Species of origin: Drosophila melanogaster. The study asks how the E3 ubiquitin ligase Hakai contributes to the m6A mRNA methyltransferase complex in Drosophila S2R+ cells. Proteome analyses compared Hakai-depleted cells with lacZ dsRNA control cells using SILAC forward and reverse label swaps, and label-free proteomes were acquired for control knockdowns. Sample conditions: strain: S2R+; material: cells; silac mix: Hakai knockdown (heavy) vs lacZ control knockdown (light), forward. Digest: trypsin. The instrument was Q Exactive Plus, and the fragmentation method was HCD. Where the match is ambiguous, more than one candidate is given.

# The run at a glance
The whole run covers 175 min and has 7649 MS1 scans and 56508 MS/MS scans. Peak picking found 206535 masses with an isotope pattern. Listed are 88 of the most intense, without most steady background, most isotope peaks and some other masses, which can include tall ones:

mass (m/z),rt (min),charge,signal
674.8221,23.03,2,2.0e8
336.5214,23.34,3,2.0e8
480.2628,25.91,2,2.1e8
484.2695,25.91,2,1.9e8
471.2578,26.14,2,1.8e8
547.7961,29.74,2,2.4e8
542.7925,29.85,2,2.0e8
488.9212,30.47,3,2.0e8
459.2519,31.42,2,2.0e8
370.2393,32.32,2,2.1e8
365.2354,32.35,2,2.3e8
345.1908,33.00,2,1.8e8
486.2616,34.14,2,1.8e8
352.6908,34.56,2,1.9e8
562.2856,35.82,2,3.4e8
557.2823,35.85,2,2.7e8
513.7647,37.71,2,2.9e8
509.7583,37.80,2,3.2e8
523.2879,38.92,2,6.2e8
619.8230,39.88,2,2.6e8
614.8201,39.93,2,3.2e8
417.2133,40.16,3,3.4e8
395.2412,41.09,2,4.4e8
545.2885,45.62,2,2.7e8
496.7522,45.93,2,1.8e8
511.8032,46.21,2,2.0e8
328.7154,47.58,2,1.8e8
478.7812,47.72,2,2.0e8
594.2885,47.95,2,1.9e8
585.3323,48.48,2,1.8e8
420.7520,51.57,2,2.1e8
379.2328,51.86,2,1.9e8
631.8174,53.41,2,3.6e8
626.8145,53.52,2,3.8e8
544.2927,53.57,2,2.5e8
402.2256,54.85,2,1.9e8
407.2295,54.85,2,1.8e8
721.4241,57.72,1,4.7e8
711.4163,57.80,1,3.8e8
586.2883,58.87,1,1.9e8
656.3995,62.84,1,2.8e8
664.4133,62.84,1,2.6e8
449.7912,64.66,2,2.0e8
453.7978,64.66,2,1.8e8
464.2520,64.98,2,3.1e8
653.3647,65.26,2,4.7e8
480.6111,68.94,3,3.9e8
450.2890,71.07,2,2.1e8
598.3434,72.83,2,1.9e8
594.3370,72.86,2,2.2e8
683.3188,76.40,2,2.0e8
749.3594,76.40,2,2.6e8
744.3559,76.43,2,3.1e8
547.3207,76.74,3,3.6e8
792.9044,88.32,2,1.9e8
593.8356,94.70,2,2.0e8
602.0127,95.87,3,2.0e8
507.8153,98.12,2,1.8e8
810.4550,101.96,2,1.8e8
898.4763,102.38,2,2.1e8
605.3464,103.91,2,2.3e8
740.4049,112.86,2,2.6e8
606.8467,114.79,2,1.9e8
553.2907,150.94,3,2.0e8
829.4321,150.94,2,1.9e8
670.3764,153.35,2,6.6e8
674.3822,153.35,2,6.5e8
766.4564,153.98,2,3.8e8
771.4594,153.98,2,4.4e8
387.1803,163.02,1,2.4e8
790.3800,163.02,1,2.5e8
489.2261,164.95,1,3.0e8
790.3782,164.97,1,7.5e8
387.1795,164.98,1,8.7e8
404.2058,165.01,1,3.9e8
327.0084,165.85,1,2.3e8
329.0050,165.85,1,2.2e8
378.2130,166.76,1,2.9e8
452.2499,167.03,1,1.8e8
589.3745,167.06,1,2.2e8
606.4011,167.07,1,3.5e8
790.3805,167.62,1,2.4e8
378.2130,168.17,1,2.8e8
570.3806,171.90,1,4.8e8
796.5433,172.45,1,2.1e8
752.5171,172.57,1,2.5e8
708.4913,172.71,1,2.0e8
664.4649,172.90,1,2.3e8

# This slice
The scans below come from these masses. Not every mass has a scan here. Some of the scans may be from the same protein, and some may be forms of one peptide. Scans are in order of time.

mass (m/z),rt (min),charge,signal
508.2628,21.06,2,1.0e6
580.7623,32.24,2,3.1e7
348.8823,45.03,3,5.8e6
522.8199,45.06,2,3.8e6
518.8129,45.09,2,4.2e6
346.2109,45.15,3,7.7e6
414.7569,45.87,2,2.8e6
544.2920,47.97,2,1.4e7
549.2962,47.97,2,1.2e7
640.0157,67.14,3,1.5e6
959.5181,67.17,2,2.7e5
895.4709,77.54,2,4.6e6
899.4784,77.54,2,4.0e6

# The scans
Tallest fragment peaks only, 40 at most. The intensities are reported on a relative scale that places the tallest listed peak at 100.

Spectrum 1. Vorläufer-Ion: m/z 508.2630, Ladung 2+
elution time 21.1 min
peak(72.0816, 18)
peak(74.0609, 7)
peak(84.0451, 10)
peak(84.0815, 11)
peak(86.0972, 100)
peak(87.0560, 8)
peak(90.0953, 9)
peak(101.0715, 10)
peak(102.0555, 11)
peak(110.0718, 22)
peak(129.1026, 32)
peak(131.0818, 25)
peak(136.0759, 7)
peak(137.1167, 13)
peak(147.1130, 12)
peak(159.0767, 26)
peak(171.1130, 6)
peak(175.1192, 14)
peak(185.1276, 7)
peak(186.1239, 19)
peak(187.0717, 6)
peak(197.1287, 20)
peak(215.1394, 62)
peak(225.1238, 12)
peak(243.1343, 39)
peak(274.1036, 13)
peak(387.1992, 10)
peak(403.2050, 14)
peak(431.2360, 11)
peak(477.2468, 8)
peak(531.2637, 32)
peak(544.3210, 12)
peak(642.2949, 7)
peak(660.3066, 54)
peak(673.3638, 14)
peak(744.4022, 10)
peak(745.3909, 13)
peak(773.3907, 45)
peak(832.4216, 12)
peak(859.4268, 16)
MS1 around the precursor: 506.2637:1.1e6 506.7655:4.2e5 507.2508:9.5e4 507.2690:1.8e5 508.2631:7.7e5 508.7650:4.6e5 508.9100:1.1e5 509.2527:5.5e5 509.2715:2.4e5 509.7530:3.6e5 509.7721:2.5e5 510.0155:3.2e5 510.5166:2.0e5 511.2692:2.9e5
Marked peaks:
* 175.1192 = y1 +R
* 403.2050 = y3 +NN
* 531.2637 = y4 +Q
* 660.3066 = y5 +E
* 773.3907 = y6 +I
* 387.1992 = y6 2+
* 243.1343 = b2 +EI
* 642.2949 = y5-H2O
* 225.1238 = b2-H2O
* 102.0555 = a1
* 215.1394 = a2
* 84.0451 = imm E-H2O
* 86.0972 = imm L/I
* 87.0560 = imm N
* 101.0715 = imm Q
Best match: EIIEQNNR (probable)

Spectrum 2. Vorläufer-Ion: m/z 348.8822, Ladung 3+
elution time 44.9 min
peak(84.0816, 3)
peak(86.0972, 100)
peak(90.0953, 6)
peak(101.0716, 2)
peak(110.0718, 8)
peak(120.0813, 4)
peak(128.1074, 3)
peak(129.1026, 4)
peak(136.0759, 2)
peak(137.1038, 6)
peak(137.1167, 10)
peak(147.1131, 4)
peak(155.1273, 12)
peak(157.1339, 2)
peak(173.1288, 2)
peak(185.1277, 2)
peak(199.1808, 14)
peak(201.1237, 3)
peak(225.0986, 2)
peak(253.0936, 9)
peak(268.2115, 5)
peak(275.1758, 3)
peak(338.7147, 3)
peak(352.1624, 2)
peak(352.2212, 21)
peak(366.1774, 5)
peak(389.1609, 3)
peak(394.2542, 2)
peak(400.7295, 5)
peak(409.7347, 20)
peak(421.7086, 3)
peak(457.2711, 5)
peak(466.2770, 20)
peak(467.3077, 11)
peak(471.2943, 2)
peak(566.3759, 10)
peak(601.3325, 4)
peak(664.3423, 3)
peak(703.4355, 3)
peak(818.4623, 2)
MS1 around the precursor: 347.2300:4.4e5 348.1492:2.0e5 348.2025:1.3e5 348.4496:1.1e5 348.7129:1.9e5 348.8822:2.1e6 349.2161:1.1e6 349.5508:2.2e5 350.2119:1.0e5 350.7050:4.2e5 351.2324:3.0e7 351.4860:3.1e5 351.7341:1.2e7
Marked peaks:
* 155.1273 = y1 +K(+8)
* 268.2115 = y2 +L
* 467.3077 = y4 +AQ
* 566.3759 = y5 +V
* 703.4355 = y6 +H
* 352.2212 = y6 2+
* 818.4623 = y7 +D
* 409.7347 = y7 2+
* 466.2770 = y8 2+ +I
* 137.1167 = y1-H2O
* 275.1758 = y5-NH3 2+
* 400.7295 = y7-H2O 2+
* 457.2711 = y8-H2O 2+
* 199.1808 = a2
* 225.0986 = internal DH-CO
* 253.0936 = internal DH
* 352.1624 = internal DHV
* 366.1774 = internal IDH
* 86.0972 = imm L/I
* 101.0716 = imm Q
* 110.0718 = imm H
Best match: LIDHVAQLK(+8) (confident)

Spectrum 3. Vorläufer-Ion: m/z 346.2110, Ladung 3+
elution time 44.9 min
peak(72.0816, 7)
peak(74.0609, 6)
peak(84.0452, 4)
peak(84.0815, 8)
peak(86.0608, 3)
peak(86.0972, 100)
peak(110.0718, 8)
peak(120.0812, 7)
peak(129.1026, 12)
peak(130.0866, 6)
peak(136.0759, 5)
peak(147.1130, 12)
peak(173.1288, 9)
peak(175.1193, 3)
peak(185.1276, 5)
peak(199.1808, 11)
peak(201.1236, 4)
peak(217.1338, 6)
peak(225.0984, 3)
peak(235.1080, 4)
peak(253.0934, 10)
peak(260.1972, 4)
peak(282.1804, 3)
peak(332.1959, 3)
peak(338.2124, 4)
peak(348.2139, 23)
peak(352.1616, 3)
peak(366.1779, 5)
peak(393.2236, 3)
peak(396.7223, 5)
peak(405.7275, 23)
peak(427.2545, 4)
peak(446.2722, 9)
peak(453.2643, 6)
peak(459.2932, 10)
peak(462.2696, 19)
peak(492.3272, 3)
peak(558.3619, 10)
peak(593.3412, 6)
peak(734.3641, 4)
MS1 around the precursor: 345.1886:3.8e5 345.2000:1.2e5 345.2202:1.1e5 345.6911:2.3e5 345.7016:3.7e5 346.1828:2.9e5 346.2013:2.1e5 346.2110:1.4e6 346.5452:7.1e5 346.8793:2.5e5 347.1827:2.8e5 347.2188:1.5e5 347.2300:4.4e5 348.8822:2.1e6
Compared with scan 2, the neutral mass is about 8.01 Da lighter. Moved by the same mass, divided by the ion's charge: that scan's y1 to 147.1130, y2 to 260.1972, y4 to 459.2932, y5 to 558.3619, y6 2+ to 348.2139.
Marked peaks:
* 147.1130 = y1 +K
* 74.0609 = y1 2+
* 260.1972 = y2 +L
* 459.2932 = y4 +AQ
* 558.3619 = y5 +V
* 348.2139 = y6 2+ +H
* 405.7275 = y7 2+ +D
* 462.2696 = y8 2+ +I
* 129.1026 = y1-H2O
* 130.0866 = y1-NH3
* 396.7223 = y7-H2O 2+
* 453.2643 = y8-H2O 2+
* 199.1808 = a2
* 225.0984 = internal DH-CO
* 253.0934 = internal DH
* 352.1616 = internal DHV
* 366.1779 = internal IDH
* 72.0816 = imm V
* 84.0452 = imm Q-NH3
* 84.0815 = imm K-NH3
* 86.0972 = imm L/I
* 110.0718 = imm H
Best match: LIDHVAQLK (confident)

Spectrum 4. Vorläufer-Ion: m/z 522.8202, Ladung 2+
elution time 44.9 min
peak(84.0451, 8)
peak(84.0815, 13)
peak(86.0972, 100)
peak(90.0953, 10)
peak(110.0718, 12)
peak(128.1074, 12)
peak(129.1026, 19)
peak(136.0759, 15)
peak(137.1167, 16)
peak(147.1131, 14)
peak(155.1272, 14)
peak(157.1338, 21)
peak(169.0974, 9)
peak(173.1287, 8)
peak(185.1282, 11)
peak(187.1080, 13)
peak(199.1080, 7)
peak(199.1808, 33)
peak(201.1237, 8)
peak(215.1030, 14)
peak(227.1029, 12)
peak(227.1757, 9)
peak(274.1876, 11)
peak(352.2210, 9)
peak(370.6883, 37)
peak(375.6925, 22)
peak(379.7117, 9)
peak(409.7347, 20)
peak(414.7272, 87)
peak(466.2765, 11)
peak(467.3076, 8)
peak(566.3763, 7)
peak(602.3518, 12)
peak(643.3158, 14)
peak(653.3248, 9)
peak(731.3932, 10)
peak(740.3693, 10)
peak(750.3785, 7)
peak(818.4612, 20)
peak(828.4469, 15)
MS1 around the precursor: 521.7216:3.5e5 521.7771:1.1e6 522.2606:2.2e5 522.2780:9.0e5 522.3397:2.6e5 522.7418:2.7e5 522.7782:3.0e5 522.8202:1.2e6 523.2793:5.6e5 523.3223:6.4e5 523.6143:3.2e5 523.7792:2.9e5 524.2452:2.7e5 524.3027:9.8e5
The same neutral mass as scan 2, at another charge and at about the same time. Recurring here: scan 2's y1, y4, y5, y6 2+, y7, y7 2+ and y8 2+.
Marked peaks:
* 155.1272 = y1 +K(+8)
* 467.3076 = y4 +AQL
* 566.3763 = y5 +V
* 352.2210 = y6 2+ +H
* 818.4612 = y7 +D
* 409.7347 = y7 2+
* 466.2765 = y8 2+ +I
* 227.1757 = b2 +LI
* 137.1167 = y1-H2O
* 199.1808 = a2
* 84.0451 = imm Q-NH3
* 86.0972 = imm L/I
* 110.0718 = imm H
Best match: LIDHVAQLK(+8) (confident)

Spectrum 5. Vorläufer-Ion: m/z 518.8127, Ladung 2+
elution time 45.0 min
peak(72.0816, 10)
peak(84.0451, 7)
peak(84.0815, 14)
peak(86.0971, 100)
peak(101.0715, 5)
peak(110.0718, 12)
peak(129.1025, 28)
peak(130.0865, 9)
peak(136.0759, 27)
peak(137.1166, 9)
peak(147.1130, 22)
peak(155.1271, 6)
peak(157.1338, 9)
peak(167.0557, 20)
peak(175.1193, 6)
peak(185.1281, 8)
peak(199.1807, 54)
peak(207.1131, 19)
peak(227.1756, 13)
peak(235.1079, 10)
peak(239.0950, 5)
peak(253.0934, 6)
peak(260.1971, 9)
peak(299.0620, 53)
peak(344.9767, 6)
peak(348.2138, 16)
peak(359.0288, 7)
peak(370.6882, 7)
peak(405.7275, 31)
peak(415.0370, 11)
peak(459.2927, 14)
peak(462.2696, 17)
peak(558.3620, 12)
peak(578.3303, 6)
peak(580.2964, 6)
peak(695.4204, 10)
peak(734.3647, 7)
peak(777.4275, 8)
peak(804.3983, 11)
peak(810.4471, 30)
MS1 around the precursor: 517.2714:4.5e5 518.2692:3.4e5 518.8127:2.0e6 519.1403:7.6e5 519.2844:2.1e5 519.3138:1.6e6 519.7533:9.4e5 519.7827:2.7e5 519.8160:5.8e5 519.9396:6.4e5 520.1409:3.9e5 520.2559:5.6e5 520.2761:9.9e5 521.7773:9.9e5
Same neutral mass as scan 3, at another charge and at about the same time. The peaks in common include that scan's y1, y2, y4, y5, y6 2+, y7 2+ and y8 2+.
Marked peaks:
* 147.1130 = y1 +K
* 260.1971 = y2 +L
* 459.2927 = y4 +AQ
* 558.3620 = y5 +V
* 695.4204 = y6 +H
* 348.2138 = y6 2+
* 810.4471 = y7 +D
* 405.7275 = y7 2+
* 462.2696 = y8 2+ +I
* 227.1756 = b2 +LI
* 578.3303 = b5 +DHV
* 777.4275 = b7 +AQ
* 129.1025 = y1-H2O
* 130.0865 = y1-NH3
* 199.1807 = a2
* 253.0934 = internal DH
* 72.0816 = imm V
* 84.0451 = imm Q-NH3
* 84.0815 = imm K-NH3
* 86.0971 = imm L/I
* 101.0715 = imm Q
* 110.0718 = imm H
Best match: LIDHVAQLK (confident)

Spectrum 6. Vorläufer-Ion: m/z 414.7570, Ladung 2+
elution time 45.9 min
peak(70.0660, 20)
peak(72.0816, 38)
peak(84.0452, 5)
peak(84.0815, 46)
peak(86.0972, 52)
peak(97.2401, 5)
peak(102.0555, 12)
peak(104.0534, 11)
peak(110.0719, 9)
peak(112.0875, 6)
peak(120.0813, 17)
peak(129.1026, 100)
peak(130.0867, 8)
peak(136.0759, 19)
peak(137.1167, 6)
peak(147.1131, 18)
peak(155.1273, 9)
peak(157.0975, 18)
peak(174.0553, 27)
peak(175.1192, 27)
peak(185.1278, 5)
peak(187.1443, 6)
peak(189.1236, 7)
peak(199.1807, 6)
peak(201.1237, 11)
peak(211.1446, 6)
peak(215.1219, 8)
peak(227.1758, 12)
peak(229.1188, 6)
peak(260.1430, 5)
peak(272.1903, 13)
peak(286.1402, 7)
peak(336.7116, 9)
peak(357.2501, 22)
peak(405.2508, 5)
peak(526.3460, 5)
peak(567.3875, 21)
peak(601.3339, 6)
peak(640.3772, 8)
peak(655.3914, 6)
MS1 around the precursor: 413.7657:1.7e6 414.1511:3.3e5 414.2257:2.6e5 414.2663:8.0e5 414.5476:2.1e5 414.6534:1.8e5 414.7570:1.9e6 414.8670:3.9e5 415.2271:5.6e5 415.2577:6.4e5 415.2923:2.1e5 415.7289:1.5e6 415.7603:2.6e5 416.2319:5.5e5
Marked peaks:
* 175.1192 = y1 +R
* 272.1903 = y4 2+ +IVR
* 286.1402 = b3 +GLD
* 526.3460 = y4-NH3
* 640.3772 = y5-H2O
* 72.0816 = imm V
* 86.0972 = imm L/I
* 112.0875 = imm R-NH3
Best match: GLDIVRR (likely)

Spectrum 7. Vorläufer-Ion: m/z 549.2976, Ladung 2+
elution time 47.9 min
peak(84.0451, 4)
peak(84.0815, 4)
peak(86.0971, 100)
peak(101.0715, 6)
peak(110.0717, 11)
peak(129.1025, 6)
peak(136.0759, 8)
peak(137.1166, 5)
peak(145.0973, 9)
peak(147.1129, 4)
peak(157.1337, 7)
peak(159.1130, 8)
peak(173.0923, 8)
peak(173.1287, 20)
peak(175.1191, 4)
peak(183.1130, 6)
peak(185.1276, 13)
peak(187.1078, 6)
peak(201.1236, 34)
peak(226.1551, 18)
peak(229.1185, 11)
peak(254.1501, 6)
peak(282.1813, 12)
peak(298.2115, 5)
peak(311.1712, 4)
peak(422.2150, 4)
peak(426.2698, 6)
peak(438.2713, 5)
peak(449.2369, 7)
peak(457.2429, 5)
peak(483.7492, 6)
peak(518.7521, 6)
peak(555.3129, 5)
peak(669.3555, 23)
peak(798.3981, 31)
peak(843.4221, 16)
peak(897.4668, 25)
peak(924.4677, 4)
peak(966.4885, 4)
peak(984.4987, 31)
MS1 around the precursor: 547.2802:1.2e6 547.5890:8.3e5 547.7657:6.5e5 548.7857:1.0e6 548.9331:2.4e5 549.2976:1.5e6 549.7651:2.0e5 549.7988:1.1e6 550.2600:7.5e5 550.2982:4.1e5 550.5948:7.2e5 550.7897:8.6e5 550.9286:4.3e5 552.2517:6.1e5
Marked peaks:
* 185.1276 = y1 +R(+10)
* 298.2115 = y2 +L
* 426.2698 = y3 +Q
* 555.3129 = y4 +E
* 669.3555 = y5 +N
* 798.3981 = y6 +E
* 897.4668 = y7 +V
* 449.2369 = y7 2+
* 984.4987 = y8 +S
* 201.1236 = b2 +IS
* 966.4885 = y8-H2O
* 483.7492 = y8-H2O 2+
* 183.1130 = b2-H2O
* 282.1813 = b3-H2O
* 173.1287 = a2
* 159.1130 = internal SV-CO
* 187.1078 = internal SV
* 229.1185 = internal VE
* 84.0451 = imm E-H2O
* 86.0971 = imm L/I
* 101.0715 = imm Q
Best match: ISVENEQLR(+10) (confident)

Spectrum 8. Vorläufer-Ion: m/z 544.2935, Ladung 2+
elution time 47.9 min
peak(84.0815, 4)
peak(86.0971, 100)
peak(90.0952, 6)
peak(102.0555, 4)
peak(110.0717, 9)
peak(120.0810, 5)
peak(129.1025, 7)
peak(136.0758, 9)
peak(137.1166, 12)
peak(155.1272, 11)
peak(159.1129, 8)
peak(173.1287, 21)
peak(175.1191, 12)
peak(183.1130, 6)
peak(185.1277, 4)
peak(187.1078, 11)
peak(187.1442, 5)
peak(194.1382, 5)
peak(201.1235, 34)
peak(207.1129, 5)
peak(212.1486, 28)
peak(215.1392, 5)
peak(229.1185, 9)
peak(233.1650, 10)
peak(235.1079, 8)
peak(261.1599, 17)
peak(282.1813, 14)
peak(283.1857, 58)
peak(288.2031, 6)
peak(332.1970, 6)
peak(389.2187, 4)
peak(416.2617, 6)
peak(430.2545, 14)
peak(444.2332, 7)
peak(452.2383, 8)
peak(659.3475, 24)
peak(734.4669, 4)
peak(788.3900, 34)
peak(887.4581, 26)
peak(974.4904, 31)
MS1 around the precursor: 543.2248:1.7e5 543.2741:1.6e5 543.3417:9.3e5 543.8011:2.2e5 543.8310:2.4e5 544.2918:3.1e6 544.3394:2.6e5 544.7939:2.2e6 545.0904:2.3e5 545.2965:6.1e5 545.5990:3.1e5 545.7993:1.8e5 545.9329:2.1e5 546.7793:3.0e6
Relative to scan 7, the neutral mass is about 10.01 Da lighter. The peaks in common include that scan's b2. Moved by the same mass: scan 7's y1 to 175.1191, y2 to 288.2031, y3 to 416.2617, y5 to 659.3475, y6 to 788.3900.
Marked peaks:
* 175.1191 = y1 +R
* 288.2031 = y2 +L
* 416.2617 = y3 +Q
* 659.3475 = y5 +NE
* 788.3900 = y6 +E
* 887.4581 = y7 +V
* 444.2332 = y7 2+
* 974.4904 = y8 +S
* 201.1235 = b2 +IS
* 183.1130 = b2-H2O
* 282.1813 = b3-H2O
* 173.1287 = a2
* 159.1129 = internal SV-CO
* 187.1078 = internal SV
* 229.1185 = internal VE
* 86.0971 = imm L/I
* 102.0555 = imm E
Best match: ISVENEQLR (confident)

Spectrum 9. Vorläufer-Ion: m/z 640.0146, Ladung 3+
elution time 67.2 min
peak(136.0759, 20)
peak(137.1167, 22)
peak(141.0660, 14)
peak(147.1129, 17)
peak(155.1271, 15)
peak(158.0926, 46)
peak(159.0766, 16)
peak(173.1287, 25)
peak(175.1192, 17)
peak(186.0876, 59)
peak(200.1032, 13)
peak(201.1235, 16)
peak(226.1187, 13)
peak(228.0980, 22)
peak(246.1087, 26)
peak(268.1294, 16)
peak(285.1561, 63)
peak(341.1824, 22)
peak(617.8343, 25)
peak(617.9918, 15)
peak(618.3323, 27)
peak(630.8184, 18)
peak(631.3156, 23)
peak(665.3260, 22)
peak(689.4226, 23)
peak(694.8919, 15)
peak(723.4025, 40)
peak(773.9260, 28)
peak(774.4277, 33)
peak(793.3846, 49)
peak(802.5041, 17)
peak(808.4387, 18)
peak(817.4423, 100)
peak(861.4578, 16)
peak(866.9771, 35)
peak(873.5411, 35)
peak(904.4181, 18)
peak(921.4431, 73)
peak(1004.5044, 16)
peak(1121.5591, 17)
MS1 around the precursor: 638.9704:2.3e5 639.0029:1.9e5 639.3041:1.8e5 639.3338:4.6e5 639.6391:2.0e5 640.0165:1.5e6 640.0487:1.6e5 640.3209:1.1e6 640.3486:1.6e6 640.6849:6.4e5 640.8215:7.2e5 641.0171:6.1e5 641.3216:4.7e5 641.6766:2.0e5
Marked peaks:
* 147.1129 = y1 +K
* 689.4226 = y6
* 802.5041 = y7 +I
* 873.5411 = y8 +A
* 694.8919 = y14 2+
* 723.4025 = y15 2+ +G
* 773.9260 = y16 2+ +T
* 817.4423 = y17 2+ +S
* 866.9771 = y18 2+ +V
* 186.0876 = b2 +NA
* 285.1561 = b3 +V
* 808.4387 = y17-H2O 2+
* 268.1294 = b3-NH3
* 158.0926 = a2
* 141.0660 = internal TG-H2O
* 159.0766 = internal TG
* 228.0980 = internal STG-H2O
* 246.1087 = internal STG
* 774.4277 = y16 2+ M+1
Best match: NAVSTGGTGSNVAIATLEKK (probable)

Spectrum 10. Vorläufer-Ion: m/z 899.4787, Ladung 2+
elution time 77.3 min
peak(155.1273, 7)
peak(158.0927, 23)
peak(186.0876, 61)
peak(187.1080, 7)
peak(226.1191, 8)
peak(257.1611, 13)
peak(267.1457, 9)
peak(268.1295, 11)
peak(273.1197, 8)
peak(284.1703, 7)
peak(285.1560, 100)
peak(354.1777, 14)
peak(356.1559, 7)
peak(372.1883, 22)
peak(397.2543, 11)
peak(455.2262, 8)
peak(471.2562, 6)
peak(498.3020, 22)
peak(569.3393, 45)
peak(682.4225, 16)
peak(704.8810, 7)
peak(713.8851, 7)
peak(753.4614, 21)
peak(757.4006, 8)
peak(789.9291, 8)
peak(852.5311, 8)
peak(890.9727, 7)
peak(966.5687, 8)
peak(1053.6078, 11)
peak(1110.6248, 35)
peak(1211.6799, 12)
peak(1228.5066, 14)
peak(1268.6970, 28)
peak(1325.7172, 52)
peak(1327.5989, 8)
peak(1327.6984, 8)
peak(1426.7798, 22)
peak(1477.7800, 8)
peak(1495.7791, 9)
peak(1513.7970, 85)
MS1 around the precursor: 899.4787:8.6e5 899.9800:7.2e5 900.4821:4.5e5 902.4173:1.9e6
Against scan 9, this peptide measures about 120.08 Da lighter. Shared peaks include scan 9's b2 and b3. Shifted by that mass, divided by the ion's charge: that scan's y6 to 569.3393 (y5 here), y7 to 682.4225 (y6 here), y8 to 753.4614 (y7 here), y16 2+ to 713.8851 (y15 2+ here), y17 2+ to 757.4006 (y16 2+ here).
Marked peaks:
* 155.1273 = y1 +K(+8)
* 284.1703 = y2 +E
* 397.2543 = y3 +L
* 498.3020 = y4 +T
* 569.3393 = y5 +A
* 682.4225 = y6 +I
* 753.4614 = y7 +A
* 852.5311 = y8 +V
* 966.5687 = y9 +N
* 1053.6078 = y10 +S
* 1110.6248 = y11 +G
* 1211.6799 = y12 +T
* 1268.6970 = y13 +G
* 1325.7172 = y14 +G
* 713.8851 = y15 2+ +T
* 1513.7970 = y16 +S
* 757.4006 = y16 2+
* 186.0876 = b2 +NA
* 285.1560 = b3 +V
* 372.1883 = b4 +S
* 704.8810 = y15-H2O 2+
* 1495.7791 = y16-H2O
* 267.1457 = b3-H2O
* 268.1295 = b3-NH3
* 354.1777 = b4-H2O
* 455.2262 = b5-H2O
* 158.0927 = a2
* 257.1611 = a3
* 187.1080 = internal VS
* 273.1197 = internal GGTG
Best match: NAVSTGGTGSNVAIATLEK(+8) (confident)

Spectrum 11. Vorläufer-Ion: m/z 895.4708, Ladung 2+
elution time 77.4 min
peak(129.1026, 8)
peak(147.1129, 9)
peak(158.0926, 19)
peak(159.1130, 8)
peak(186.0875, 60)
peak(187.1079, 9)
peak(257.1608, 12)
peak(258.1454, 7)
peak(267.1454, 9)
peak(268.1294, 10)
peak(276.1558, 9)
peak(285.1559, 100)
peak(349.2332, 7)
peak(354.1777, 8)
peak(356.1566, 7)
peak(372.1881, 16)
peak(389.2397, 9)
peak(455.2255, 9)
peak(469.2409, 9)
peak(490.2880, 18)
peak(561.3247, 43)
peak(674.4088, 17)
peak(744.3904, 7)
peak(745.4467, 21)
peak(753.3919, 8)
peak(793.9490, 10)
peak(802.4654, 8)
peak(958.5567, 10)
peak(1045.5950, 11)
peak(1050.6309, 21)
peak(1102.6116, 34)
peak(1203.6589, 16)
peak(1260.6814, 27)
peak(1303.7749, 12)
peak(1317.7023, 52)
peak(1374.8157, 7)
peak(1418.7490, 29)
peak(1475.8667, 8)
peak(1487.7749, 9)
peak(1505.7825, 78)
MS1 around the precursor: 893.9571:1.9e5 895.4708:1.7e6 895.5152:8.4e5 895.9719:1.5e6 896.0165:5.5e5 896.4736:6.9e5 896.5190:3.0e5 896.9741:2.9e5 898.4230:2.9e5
Compared with scan 10, the neutral mass is about 8.02 Da lighter. Recurring here: scan 10's b2, b3 and b4. Shifted by that mass: that scan's y1 to 147.1129, y2 to 276.1558, y3 to 389.2397, y4 to 490.2880, y5 to 561.3247.
Marked peaks:
* 147.1129 = y1 +K
* 276.1558 = y2 +E
* 389.2397 = y3 +L
* 490.2880 = y4 +T
* 561.3247 = y5 +A
* 674.4088 = y6 +I
* 745.4467 = y7 +A
* 958.5567 = y9 +NV
* 1045.5950 = y10 +S
* 1102.6116 = y11 +G
* 1203.6589 = y12 +T
* 1260.6814 = y13 +G
* 1317.7023 = y14 +G
* 1418.7490 = y15 +T
* 1505.7825 = y16 +S
* 753.3919 = y16 2+
* 186.0875 = b2 +NA
* 285.1559 = b3 +V
* 372.1881 = b4 +S
* 129.1026 = y1-H2O
* 258.1454 = y2-H2O
* 1487.7749 = y16-H2O
* 744.3904 = y16-H2O 2+
* 267.1454 = b3-H2O
* 268.1294 = b3-NH3
* 354.1777 = b4-H2O
* 455.2255 = b5-H2O
* 158.0926 = a2
* 257.1608 = a3
* 159.1130 = internal VS-CO
* 187.1079 = internal VS
Best match: NAVSTGGTGSNVAIATLEK (confident)

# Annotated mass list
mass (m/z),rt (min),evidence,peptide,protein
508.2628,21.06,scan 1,EIIEQNNR,Atg16
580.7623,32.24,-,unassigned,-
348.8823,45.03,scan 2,LIDHVAQLK(+8),Atg16
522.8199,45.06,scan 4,LIDHVAQLK(+8),Atg16
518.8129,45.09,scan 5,LIDHVAQLK,Atg16
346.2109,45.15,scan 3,LIDHVAQLK,Atg16
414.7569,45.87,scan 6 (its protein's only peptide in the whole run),GLDIVRR (uncertain),"PolA1, if the peptide is right (rests on one peptide)"
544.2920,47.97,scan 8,ISVENEQLR,Atg16
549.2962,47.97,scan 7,ISVENEQLR(+10),Atg16
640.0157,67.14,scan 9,NAVSTGGTGSNVAIATLEKK,Atg16
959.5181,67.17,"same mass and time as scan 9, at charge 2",NAVSTGGTGSNVAIATLEKK,Atg16
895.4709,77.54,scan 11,NAVSTGGTGSNVAIATLEK,Atg16
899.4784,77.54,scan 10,NAVSTGGTGSNVAIATLEK(+8),Atg16

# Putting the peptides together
- Scans 1, 2, 3, 4, 5, 7, 8, 9, 10 and 11: 5 peptides of Autophagy-related 16, isoform F (Atg16, B7Z0R7). These scans cover residues 29-45 and 51-79 of its 612 residues.